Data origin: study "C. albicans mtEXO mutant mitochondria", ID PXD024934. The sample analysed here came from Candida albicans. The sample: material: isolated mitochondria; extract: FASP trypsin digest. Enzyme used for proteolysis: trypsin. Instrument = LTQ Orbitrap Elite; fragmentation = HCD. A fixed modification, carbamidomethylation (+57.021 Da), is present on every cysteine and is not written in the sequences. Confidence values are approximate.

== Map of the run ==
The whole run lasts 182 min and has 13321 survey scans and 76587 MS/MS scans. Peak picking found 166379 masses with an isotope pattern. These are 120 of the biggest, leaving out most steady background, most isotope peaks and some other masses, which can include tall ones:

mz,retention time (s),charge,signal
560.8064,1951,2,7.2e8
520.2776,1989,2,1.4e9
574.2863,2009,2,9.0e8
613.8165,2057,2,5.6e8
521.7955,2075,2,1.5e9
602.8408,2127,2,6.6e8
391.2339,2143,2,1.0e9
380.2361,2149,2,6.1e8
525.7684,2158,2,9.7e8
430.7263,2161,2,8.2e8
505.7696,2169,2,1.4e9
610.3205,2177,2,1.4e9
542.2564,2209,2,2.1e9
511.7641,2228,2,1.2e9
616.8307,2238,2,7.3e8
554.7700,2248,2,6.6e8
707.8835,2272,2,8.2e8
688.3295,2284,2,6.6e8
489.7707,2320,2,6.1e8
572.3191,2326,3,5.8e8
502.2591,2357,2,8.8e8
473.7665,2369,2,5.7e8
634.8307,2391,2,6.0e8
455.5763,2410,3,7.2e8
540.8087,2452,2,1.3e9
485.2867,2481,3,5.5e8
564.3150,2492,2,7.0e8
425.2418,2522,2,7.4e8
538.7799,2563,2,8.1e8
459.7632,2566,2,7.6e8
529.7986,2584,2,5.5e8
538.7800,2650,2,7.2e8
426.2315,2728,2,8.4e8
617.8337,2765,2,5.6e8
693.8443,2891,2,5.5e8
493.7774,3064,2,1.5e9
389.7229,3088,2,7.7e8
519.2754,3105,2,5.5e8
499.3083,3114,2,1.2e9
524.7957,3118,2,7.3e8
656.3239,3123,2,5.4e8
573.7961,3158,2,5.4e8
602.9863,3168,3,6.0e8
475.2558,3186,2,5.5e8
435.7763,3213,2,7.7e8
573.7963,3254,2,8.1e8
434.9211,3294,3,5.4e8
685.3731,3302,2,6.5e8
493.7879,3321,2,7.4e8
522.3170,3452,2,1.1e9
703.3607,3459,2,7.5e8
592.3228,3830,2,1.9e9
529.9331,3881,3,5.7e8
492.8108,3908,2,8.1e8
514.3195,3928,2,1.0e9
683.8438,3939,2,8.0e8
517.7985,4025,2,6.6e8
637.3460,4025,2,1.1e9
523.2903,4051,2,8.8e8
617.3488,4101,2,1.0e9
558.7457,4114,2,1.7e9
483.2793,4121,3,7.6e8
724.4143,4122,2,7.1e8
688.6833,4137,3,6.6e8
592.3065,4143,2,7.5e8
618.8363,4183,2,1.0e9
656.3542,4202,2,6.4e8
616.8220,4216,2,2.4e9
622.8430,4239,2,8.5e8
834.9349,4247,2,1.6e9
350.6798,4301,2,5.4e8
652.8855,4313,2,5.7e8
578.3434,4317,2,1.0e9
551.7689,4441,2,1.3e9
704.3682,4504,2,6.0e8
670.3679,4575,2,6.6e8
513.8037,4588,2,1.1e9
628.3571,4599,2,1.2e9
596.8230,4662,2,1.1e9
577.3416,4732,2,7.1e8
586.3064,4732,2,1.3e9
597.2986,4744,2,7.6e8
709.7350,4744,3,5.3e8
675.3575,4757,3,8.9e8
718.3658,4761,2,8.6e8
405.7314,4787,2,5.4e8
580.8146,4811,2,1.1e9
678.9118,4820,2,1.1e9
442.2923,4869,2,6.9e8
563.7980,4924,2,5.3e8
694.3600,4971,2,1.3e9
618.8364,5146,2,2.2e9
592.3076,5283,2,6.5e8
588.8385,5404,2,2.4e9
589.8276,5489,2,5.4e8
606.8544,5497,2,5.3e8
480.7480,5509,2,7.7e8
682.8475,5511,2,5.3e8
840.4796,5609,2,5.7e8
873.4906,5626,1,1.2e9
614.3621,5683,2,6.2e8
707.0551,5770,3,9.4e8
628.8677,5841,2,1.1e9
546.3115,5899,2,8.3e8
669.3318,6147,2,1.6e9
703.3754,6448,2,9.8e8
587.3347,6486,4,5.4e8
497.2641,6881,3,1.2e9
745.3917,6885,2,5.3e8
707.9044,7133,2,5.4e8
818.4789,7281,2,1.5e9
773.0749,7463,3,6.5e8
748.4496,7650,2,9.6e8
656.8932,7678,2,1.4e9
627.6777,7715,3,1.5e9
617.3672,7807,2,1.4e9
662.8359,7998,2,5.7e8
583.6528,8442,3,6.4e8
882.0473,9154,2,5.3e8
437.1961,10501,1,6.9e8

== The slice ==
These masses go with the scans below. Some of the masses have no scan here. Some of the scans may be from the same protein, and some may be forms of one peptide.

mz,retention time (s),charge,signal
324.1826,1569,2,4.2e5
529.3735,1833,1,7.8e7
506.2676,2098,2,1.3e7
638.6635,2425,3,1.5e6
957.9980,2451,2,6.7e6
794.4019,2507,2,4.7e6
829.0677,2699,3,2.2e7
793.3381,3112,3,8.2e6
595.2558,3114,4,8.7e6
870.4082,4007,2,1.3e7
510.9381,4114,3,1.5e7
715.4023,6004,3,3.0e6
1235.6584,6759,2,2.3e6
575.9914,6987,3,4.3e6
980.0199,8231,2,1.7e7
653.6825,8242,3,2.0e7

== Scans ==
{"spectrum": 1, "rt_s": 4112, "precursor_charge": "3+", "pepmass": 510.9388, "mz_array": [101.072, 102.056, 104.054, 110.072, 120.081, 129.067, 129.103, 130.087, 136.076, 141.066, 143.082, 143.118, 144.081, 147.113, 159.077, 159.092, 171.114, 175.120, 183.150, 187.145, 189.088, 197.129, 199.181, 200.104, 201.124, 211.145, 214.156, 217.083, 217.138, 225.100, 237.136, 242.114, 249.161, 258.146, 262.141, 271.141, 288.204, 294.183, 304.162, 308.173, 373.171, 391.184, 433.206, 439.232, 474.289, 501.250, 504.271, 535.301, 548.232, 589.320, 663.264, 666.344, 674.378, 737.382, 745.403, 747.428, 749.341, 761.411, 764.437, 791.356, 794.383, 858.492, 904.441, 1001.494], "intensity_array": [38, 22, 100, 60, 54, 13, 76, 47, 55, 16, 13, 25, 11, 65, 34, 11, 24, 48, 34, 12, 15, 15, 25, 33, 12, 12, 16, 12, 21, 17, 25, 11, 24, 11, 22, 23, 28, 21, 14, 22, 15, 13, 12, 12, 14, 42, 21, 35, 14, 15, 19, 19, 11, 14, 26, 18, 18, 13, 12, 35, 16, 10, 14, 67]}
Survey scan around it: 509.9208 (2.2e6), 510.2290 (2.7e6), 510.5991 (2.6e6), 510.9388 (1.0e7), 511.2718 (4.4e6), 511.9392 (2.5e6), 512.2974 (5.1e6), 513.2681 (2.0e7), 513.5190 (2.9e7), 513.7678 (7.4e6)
Labelled peaks: y1 +K (147.113), y2 +F (294.183), y6 (745.403), y7 +I (858.492), b2 +LG (171.114), y1-H2O (129.103), y1-NH3 (130.087), a2 (143.118), immonium E (102.056), immonium H (110.072), immonium F (120.081)
Call: LGTTGNEISHNLFK (0.90)
From: Threonylcarbamoyl-AMP synthase (CAALFM_C700330CA, A0A1D8PQL4)

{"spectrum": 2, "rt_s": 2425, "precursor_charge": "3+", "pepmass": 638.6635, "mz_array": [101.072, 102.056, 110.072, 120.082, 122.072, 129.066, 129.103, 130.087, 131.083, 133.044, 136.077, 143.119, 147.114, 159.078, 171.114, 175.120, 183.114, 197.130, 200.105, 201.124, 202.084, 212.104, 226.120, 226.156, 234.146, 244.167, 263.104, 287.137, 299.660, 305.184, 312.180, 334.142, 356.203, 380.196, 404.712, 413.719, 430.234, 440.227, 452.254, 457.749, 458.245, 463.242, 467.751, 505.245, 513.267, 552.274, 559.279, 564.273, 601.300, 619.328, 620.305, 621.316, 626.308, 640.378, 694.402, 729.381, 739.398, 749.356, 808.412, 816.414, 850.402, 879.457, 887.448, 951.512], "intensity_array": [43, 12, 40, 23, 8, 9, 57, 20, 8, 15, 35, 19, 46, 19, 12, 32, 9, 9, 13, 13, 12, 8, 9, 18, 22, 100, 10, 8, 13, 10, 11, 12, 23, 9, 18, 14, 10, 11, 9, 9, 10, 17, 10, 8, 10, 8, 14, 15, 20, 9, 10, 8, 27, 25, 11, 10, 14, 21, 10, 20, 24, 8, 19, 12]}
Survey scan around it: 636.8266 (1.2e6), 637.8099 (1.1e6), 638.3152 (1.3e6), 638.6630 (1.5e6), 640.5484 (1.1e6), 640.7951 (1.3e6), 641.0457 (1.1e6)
Labelled peaks: y1 +R (175.120), y5 (564.273), y7 +GQ (749.356), y8 +T (850.402), b2 +QA (200.105), b3 +R (356.203), b6 +PLQ (694.402), b8 +QE (951.512), a1 (101.072), immonium E (102.056)
Call: QARPLQQELTGQSSTNR (0.90)
From: Large ribosomal subunit protein uL14m (CAALFM_C500130CA, A0A1D8PMU5)

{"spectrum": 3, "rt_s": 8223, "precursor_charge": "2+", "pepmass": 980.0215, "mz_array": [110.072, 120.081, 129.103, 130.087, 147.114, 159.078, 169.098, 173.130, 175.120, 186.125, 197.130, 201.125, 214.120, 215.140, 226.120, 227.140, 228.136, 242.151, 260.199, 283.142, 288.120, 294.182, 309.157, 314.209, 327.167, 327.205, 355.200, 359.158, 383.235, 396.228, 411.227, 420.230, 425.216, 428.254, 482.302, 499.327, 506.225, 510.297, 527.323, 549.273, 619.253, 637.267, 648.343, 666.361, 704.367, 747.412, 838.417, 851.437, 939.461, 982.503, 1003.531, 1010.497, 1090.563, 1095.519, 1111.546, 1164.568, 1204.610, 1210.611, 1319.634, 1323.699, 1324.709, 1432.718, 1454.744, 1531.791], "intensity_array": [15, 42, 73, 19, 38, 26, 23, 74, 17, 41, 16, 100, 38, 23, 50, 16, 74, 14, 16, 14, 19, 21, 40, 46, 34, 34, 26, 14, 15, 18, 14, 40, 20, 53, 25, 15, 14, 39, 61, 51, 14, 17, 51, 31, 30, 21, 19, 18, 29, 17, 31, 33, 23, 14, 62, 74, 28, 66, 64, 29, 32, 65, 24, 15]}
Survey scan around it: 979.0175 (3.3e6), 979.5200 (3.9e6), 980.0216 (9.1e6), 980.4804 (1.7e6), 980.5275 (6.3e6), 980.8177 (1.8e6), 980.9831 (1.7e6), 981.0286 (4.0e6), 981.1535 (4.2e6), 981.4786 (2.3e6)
Labelled peaks: y1 +K (147.114), y2 +I (260.199), y3 +C (420.230), y4 +E (549.273), y5 +V (648.343), y6 +V (747.412), y9 +GAQ (1003.531), y10 +S (1090.563), y11 +N (1204.610), y12 +D (1319.634), y13 +I (1432.718), y14 +V (1531.791), b2 +SL (201.125), b3 +L (314.209), b4 +N (428.254), b5 +V (527.323), y1-H2O (129.103), y1-NH3 (130.087), b4-NH3 (411.227), b5-NH3 (510.297), a2 (173.130), a5 (499.327), int(NV-CO) (186.125), int(NV) (214.120), int(LN) (228.136), int(LNV) (327.205)
Call: SLLNVIDNSGAQVVECIK (0.99)
From: Large ribosomal subunit protein uL14m (CAALFM_C500130CA, A0A1D8PMU5)

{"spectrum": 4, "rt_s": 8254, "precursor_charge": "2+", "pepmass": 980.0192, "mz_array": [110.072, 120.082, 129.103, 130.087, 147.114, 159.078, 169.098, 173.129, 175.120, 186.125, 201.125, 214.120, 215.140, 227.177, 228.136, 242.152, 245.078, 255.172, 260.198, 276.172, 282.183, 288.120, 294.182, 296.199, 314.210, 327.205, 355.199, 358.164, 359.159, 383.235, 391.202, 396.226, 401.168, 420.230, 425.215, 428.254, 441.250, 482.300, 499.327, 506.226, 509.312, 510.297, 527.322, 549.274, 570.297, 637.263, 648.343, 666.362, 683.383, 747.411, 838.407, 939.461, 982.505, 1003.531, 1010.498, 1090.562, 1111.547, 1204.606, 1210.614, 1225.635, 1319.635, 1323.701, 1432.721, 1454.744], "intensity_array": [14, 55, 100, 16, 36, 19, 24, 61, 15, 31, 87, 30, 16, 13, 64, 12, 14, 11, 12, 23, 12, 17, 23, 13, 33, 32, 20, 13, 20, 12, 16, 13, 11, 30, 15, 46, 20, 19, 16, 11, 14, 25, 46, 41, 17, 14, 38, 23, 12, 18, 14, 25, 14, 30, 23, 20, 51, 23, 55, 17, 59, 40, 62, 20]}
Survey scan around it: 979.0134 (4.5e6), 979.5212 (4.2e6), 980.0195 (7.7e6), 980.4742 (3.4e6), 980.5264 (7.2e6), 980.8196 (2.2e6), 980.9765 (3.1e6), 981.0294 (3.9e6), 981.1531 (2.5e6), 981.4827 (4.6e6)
Same precursor as scan 3. Shared peaks include that scan's y4, y5, y6, y9, y10, y11, y12 and y13.
Labelled peaks: y1 +K (147.114), y2 +I (260.198), y3 +C (420.230), y4 +E (549.274), y5 +V (648.343), y6 +V (747.411), y9 +GAQ (1003.531), y10 +S (1090.562), y11 +N (1204.606), y12 +D (1319.635), y13 +I (1432.721), b2 +SL (201.125), b3 +L (314.210), b4 +N (428.254), b5 +V (527.322), y1-H2O (129.103), y1-NH3 (130.087), b3-H2O (296.199), b5-H2O (509.312), b5-NH3 (510.297), a2 (173.129), a5 (499.327), int(NV-CO) (186.125), int(NV) (214.120), int(LL) (227.177), int(LN) (228.136), int(LNV) (327.205)
Call: SLLNVIDNSGAQVVECIK (0.99)
From: Large ribosomal subunit protein uL14m (CAALFM_C500130CA, A0A1D8PMU5)
Further peaks fit a co-eluting peptide: FKDEIVNQADIIEFFK (2+, m/z 978.51): b2 (276.172), y2 (294.182), b3 (391.202), y3 (441.250), y4 (570.297), y5 (683.383), y11 (1323.701)

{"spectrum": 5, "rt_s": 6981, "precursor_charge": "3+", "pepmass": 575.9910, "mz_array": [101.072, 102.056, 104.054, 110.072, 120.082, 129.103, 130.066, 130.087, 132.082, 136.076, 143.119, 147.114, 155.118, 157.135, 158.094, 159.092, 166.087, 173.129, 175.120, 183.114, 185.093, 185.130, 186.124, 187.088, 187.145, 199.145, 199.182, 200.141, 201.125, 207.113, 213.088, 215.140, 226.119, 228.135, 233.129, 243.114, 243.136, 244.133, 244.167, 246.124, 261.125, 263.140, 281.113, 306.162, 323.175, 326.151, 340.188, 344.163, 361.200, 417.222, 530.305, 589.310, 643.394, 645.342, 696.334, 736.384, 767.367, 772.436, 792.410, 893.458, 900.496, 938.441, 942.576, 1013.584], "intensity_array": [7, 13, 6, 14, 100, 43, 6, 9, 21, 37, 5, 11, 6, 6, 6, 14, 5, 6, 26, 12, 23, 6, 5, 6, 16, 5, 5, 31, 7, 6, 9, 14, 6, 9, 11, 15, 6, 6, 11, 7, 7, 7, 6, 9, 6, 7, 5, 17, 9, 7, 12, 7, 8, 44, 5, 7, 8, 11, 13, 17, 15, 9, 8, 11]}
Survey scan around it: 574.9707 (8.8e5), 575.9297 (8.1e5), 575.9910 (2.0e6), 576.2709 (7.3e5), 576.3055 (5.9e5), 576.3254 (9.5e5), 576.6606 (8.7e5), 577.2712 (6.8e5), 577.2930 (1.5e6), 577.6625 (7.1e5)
Labelled peaks: y1 +R (175.120), y3 +NQ (417.222), y4 +I (530.305), y5 +I (643.394), y6 +E (772.436), y7 +Q (900.496), y8 +L (1013.584), b2 +NL (228.135), y1-NH3 (158.094), a2 (200.141), immonium Q (101.072), immonium E (102.056)
Call: NLELDKLQEIINQR (0.99)
From: Glycerophosphocholine acyltransferase 1 (GPC1, A0A1D8PEV8)

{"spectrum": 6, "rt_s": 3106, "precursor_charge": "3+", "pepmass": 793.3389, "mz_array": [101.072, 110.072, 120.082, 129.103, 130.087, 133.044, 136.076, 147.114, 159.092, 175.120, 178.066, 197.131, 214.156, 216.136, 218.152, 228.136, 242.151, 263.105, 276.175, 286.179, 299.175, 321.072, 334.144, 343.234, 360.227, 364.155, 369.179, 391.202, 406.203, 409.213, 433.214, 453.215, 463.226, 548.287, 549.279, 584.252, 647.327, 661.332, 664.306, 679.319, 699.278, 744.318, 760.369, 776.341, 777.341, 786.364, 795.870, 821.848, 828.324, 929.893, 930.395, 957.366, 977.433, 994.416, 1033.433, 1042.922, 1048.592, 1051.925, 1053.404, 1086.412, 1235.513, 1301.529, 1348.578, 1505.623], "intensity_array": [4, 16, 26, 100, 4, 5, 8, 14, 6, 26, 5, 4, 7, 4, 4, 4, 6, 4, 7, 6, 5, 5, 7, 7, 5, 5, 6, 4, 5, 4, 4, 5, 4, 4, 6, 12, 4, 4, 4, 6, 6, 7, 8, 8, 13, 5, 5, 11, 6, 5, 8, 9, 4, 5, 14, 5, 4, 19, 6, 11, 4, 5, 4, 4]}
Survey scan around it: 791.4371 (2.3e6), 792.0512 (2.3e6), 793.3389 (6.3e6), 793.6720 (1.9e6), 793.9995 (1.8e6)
Labelled peaks: y1 +R (175.120), y3 +YD (453.215), y4 +M (584.252), y5 +D (699.278), y6 +E (828.324), y7 +E (957.366), y8 +E (1086.412), y10 +SK (1301.529), y12 +GF (1505.623), y13++ +H (821.848), y15++ +TD (929.893), y16++ +E (994.416), y17++ +D (1051.925), b2 +FK (276.175), b3 +D (391.202), b8 (930.395), y12-H2O++ (744.318), y17-H2O++ (1042.922), immonium H (110.072), immonium F (120.082), immonium Y (136.076)
Call: FKDETDHGFSKEEEDMYDR (0.99)
From: Respiratory growth induced protein 1 (RGI1, Q59KG2)

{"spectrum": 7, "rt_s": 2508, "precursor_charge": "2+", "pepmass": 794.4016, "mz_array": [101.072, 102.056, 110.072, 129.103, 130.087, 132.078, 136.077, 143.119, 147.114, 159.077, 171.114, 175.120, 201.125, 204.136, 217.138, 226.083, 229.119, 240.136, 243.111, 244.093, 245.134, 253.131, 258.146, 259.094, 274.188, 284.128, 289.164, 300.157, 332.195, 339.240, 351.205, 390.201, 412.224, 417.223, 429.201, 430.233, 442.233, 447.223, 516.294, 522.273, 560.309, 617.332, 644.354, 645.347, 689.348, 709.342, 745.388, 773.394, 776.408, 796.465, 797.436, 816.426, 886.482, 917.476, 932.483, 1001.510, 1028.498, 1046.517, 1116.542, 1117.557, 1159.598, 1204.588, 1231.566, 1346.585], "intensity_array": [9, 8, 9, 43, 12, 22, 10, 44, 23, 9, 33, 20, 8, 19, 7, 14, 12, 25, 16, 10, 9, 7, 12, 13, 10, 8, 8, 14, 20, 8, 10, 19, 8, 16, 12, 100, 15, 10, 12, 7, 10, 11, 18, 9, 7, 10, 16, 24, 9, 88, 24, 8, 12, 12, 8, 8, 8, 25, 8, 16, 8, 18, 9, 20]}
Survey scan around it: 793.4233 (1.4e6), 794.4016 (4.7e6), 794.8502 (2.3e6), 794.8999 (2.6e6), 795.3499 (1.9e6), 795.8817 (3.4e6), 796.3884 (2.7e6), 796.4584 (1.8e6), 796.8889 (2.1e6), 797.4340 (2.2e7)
Labelled peaks: no assignments
Call: unidentified

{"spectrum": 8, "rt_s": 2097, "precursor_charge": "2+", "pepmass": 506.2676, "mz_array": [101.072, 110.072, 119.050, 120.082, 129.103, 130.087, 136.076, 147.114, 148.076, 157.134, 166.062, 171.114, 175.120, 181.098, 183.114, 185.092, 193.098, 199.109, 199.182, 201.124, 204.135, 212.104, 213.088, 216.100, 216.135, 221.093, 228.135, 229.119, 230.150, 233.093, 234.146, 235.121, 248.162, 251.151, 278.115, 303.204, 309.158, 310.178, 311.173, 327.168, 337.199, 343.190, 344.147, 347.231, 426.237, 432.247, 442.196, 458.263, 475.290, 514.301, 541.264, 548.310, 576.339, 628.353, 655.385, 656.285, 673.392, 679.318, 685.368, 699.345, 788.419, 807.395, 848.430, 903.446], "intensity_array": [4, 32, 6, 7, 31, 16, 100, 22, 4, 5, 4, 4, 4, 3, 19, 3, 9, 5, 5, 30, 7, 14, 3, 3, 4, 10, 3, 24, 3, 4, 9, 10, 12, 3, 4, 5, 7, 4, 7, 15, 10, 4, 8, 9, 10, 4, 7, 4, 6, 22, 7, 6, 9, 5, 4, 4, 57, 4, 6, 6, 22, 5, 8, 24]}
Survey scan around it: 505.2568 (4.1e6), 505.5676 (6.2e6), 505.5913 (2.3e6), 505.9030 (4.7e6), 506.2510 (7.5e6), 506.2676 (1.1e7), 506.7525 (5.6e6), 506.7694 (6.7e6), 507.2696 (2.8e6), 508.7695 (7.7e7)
Labelled peaks: no assignments
Call: no reliable match

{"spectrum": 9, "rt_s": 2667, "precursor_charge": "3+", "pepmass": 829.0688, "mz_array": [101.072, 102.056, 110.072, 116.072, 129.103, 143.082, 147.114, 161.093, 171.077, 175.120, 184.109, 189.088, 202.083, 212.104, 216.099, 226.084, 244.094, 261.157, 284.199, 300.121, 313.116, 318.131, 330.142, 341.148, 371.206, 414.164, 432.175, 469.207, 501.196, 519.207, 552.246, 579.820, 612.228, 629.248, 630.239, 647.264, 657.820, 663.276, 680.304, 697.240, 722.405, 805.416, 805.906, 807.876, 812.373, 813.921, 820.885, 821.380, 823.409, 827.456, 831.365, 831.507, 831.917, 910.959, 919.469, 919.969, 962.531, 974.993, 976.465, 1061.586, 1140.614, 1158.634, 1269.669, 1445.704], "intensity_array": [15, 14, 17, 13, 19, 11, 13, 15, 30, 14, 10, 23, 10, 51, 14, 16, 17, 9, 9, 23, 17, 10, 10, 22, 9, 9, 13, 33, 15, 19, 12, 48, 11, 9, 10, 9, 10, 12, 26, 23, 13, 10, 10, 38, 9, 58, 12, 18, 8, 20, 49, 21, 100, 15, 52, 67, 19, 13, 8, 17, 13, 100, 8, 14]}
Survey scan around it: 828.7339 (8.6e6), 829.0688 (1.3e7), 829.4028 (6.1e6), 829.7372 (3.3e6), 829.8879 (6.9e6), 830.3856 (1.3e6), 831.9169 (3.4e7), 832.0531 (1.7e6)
Labelled peaks: y1 +K (147.114), b2 +QD (244.094), b4 +ST (432.175), y1-H2O (129.103), y5-NH3 (552.246), b2-H2O (226.084), b3-H2O (313.116), b4-H2O (414.164), a1 (101.072), a2 (216.099), immonium H (110.072)
Call: QDSTHIHYSQVM(ox)KKDTNGNHK selected as M+1 (0.50); else none of these (0.50)
From: DNA-(apurinic or apyrimidinic site) lyase (OGG1, A0A1D8PRH2), if the peptide is right

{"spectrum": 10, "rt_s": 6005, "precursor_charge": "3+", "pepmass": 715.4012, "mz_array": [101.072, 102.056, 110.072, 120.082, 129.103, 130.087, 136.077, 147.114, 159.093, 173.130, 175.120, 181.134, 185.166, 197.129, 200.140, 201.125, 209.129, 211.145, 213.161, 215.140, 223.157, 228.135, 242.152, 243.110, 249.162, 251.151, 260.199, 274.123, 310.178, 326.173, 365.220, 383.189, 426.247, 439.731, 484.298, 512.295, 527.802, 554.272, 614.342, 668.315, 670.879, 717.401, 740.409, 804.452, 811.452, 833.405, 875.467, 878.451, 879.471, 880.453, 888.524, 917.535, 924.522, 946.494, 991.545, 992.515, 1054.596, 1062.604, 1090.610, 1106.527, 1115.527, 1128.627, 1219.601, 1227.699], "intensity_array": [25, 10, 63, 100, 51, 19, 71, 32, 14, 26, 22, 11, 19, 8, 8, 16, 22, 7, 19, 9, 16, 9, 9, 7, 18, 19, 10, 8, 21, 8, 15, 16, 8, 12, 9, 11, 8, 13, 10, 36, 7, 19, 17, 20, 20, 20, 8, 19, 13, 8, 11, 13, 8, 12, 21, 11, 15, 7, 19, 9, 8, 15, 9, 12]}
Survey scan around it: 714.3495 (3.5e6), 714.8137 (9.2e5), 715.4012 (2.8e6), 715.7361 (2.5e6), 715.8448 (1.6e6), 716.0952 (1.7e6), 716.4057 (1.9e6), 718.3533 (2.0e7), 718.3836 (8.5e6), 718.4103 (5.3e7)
Labelled peaks: y1 +K (147.114), y2 +L (260.199), y7 (804.452), y8 +I (917.535), y9 +H (1054.596), y9++ (527.802), b5 (554.272), b6 +N (668.315), b7++ +P (383.189), b8 +L (878.451), b8++ (439.731), b9 +I (991.545), b10 +V (1090.610), b11++ +H (614.342), b12++ +I (670.879), y1-H2O (129.103), y1-NH3 (130.087), immonium Q (101.072), immonium E (102.056), immonium H (110.072)
Call: NRPADNPLIVHISSIEQLK (0.99)
From: Threonylcarbamoyl-AMP synthase (CAALFM_C700330CA, A0A1D8PQL4)

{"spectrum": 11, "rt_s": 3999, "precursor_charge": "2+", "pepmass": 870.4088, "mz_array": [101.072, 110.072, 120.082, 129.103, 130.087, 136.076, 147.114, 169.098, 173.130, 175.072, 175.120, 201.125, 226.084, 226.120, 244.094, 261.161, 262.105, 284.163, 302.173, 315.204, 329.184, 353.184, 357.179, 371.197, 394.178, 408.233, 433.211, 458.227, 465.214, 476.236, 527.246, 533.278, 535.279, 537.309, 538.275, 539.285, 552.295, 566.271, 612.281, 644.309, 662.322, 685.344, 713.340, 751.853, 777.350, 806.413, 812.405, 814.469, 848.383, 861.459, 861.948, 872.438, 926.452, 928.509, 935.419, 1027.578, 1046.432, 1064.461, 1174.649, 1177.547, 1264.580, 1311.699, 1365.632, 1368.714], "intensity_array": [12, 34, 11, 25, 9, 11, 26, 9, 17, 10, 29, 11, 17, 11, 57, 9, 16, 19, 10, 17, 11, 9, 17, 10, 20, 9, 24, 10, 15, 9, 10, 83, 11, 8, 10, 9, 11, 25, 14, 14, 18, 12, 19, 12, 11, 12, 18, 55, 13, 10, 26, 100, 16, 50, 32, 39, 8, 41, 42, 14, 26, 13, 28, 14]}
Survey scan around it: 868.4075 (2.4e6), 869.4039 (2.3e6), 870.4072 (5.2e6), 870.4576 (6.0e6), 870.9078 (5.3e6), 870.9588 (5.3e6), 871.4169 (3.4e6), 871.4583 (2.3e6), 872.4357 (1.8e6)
Labelled peaks: y1 +K (147.114), y5 (533.278), y6 +E (662.322), y7 +D (777.350), y8 +A (848.383), y9 +S (935.419), y10 +E (1064.461), y11 +I (1177.547), y12 +S (1264.580), y13 +T (1365.632), b2 +SS (175.072), b3 +S (262.105), b5 +IT (476.236), y1-H2O (129.103), y1-NH3 (130.087), y6-H2O (644.309), b3-H2O (244.094), b4-H2O (357.179), b5-H2O (458.227), int(SIT-H2O) (284.163), int(SIT) (302.173)
Call: SSSITSIESADEPGTMK (0.99)
From: Respiratory growth induced protein 1 (RGI1, Q59KG2)
Further peaks fit a co-eluting peptide: KNEGHFVNPGQIIMR (2+, m/z 870.46): y1 (175.120), b5 (566.271), b6 (713.340), b7 (812.405), y7 (814.469), b8 (926.452), y8 (928.509), y9 (1027.578), y10 (1174.649), y11 (1311.699)

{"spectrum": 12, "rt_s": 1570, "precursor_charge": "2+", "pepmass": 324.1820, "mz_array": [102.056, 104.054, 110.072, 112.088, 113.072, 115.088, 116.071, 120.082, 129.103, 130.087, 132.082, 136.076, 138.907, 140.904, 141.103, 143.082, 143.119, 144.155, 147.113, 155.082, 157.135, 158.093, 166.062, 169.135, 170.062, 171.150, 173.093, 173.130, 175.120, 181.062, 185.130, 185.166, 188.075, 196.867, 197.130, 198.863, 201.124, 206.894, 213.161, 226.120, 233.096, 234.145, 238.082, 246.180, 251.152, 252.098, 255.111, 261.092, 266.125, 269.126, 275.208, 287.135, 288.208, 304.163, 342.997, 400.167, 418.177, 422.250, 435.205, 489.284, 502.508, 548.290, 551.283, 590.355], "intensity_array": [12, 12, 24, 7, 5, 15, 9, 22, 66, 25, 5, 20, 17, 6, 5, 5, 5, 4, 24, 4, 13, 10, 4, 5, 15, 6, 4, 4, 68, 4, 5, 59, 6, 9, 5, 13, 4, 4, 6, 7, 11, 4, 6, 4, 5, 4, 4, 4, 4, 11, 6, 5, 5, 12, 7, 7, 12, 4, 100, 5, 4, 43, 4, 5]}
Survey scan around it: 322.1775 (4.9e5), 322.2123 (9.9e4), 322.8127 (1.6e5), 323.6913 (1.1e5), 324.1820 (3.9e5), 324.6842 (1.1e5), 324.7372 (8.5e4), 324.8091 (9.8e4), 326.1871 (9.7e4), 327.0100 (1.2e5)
Labelled peaks: no assignments
Call: unknown

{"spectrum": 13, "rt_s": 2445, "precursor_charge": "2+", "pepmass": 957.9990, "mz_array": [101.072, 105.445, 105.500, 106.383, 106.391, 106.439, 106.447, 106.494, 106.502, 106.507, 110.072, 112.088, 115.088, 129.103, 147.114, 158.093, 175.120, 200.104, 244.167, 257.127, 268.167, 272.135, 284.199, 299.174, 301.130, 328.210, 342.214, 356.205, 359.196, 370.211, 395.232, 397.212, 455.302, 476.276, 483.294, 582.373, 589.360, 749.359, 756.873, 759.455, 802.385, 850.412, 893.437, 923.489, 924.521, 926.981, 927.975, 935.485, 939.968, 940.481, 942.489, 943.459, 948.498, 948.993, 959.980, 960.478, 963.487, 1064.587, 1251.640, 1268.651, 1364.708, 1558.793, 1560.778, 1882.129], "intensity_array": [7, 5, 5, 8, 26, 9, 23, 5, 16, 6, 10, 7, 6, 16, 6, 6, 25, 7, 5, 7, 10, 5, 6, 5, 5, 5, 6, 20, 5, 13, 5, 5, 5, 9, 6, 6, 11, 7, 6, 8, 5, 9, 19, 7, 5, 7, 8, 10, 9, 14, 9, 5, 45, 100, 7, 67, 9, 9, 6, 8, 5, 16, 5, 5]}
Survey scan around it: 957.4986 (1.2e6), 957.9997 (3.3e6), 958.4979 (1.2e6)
Labelled peaks: y1 +R (175.120), y7 (749.359), y8 +T (850.412), y9 +L (963.487), y14 (1558.793), b2 +QA (200.104), b3 +R (356.205), b9 (1064.587), y1-NH3 (158.093), y2-NH3 (272.135), a1 (101.072), a3 (328.210), precursor-H2O++ (948.498), precursor-NH3++ (948.993), int(LQQ) (370.211), immonium R-NH3 (112.088)
Call: QARPLQQELTGQSSTNR selected as M+1 (0.90)
From: Large ribosomal subunit protein uL14m (CAALFM_C500130CA, A0A1D8PMU5)

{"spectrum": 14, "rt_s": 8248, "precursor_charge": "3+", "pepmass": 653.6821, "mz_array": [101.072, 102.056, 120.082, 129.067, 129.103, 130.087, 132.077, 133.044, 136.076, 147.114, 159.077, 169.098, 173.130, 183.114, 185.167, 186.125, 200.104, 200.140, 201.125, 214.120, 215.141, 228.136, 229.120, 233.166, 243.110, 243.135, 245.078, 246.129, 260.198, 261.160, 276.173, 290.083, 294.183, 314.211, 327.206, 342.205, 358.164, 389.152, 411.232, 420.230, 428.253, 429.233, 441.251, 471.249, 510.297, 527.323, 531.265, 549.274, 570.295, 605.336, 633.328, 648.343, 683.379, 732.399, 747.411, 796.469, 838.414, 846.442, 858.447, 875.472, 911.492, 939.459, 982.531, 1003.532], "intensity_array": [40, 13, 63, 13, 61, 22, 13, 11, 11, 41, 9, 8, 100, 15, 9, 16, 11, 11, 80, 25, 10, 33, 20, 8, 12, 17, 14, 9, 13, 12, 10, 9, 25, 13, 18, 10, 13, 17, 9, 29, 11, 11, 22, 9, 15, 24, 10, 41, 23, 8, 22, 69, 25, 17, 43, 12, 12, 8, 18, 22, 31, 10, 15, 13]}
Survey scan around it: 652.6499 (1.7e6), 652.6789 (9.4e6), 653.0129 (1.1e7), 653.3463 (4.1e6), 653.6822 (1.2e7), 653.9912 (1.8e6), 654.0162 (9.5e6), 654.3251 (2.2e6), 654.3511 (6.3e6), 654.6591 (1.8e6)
Same neutral mass as scan 4, at another charge and at about the same time. Recurring here: that scan's b5, y1, y2, y3, y4, y5, y6 and y9.
Labelled peaks: y1 +K (147.114), y2 +I (260.198), y3 +C (420.230), y4 +E (549.274), y5 +V (648.343), y6 +V (747.411), y7 +Q (875.472), y9 +GA (1003.532), b2 +SL (201.125), b3 +L (314.211), b4 +N (428.253), b5 +V (527.323), y1-H2O (129.103), y1-NH3 (130.087), y4-H2O (531.265), y7-NH3 (858.447), y7-H2O++ (429.233), b2-H2O (183.114), b5-NH3 (510.297), a2 (173.130), int(GA) (129.067), int(NV-CO) (186.125), int(AQ) (200.104), int(LN-CO) (200.140), int(NV) (214.120), int(LN) (228.136), int(ID) (229.120), int(EC) (290.083), int(LNV) (327.206), int(VEC) (389.152), immonium Q (101.072), immonium E (102.056), immonium C(cam) (133.044)
Call: SLLNVIDNSGAQVVECIK (0.99)
From: Large ribosomal subunit protein uL14m (CAALFM_C500130CA, A0A1D8PMU5)
Further peaks fit a co-eluting peptide: FKDEIVNQADIIEFFK (3+, m/z 652.68): b2 (276.173), y2 (294.183), y3 (441.251), y4 (570.295), b5 (633.328), y5 (683.379), b6 (732.399), y6 (796.469), b7 (846.442), y7 (911.492), y8 (982.531)

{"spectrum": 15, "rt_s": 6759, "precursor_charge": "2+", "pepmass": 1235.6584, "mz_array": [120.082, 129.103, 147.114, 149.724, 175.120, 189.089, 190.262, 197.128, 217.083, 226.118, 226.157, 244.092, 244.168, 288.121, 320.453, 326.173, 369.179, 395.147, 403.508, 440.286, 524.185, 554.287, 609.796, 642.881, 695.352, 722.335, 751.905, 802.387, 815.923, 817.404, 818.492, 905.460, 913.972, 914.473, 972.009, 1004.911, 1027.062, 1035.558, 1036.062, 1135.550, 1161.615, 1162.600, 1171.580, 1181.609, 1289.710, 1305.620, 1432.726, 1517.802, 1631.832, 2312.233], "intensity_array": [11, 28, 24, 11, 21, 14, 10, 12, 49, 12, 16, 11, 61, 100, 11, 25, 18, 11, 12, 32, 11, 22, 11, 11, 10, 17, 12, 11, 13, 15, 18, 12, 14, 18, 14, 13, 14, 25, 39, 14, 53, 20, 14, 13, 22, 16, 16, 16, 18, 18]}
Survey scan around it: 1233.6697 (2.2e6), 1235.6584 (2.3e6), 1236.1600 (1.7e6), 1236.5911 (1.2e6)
Labelled peaks: y1 +K (147.114), y2 +P (244.168), y4 +PV (440.286), y7 +HLQ (818.492), y10 +PMD (1161.615), y11 +K (1289.710), y18++ (1035.558), b2 +SE (217.083), b3 +A (288.121), b11 (1181.609), b21++ (1162.600), y1-H2O (129.103), y2-H2O (226.157), a2 (189.089), int(PV) (197.128), int(QP) (226.118), int(PLD) (326.173), int(PLDLD) (554.287), int(PMDHLQ) (722.335), y18++ M+1 (1036.062)
Call: SEALPLDLDNIKPMDHLQPVPK (0.90)
From: Respiratory growth induced protein 1 (RGI1, Q59KG2)

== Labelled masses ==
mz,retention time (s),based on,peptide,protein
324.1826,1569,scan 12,not assigned,-
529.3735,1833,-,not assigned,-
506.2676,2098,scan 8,not assigned,-
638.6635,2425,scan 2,QARPLQQELTGQSSTNR,Large ribosomal subunit protein uL14m (A0A1D8PMU5)
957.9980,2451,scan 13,QARPLQQELTGQSSTNR selected as M+1,Large ribosomal subunit protein uL14m (A0A1D8PMU5)
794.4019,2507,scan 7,not assigned,-
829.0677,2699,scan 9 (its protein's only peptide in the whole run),QDSTHIHYSQVM(ox)KKDTNGNHK selected as M+1 (only a guess),"OGG1, if the peptide is right (rests on one peptide)"
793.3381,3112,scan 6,FKDETDHGFSKEEEDMYDR,RGI1
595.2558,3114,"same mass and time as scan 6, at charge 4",FKDETDHGFSKEEEDMYDR,RGI1
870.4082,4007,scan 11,SSSITSIESADEPGTMK,RGI1
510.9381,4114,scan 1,LGTTGNEISHNLFK,Threonylcarbamoyl-AMP synthase (A0A1D8PQL4)
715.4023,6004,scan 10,NRPADNPLIVHISSIEQLK,Threonylcarbamoyl-AMP synthase (A0A1D8PQL4)
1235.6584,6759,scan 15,SEALPLDLDNIKPMDHLQPVPK,RGI1
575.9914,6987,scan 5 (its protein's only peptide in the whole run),NLELDKLQEIINQR,GPC1 (rests on one peptide)
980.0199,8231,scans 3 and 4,SLLNVIDNSGAQVVECIK,Large ribosomal subunit protein uL14m (A0A1D8PMU5)
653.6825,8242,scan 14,SLLNVIDNSGAQVVECIK,Large ribosomal subunit protein uL14m (A0A1D8PMU5)

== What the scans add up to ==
- Scans 1 and 10: 2 peptides of Threonylcarbamoyl-AMP synthase (CAALFM_C700330CA, A0A1D8PQL4). These scans cover residues 84-102 and 324-337 of its 382 residues.
- Scans 2, 3, 4, 13 and 14: 2 peptides of Large ribosomal subunit protein uL14m (CAALFM_C500130CA, A0A1D8PMU5). These scans cover residues 6-23 and 45-61 of its 132 residues.
- Scans 6, 11 and 15: 3 peptides of Respiratory growth induced protein 1 (RGI1, Q59KG2). These scans cover residues 9-30, 33-49 and 157-175 of its 201 residues.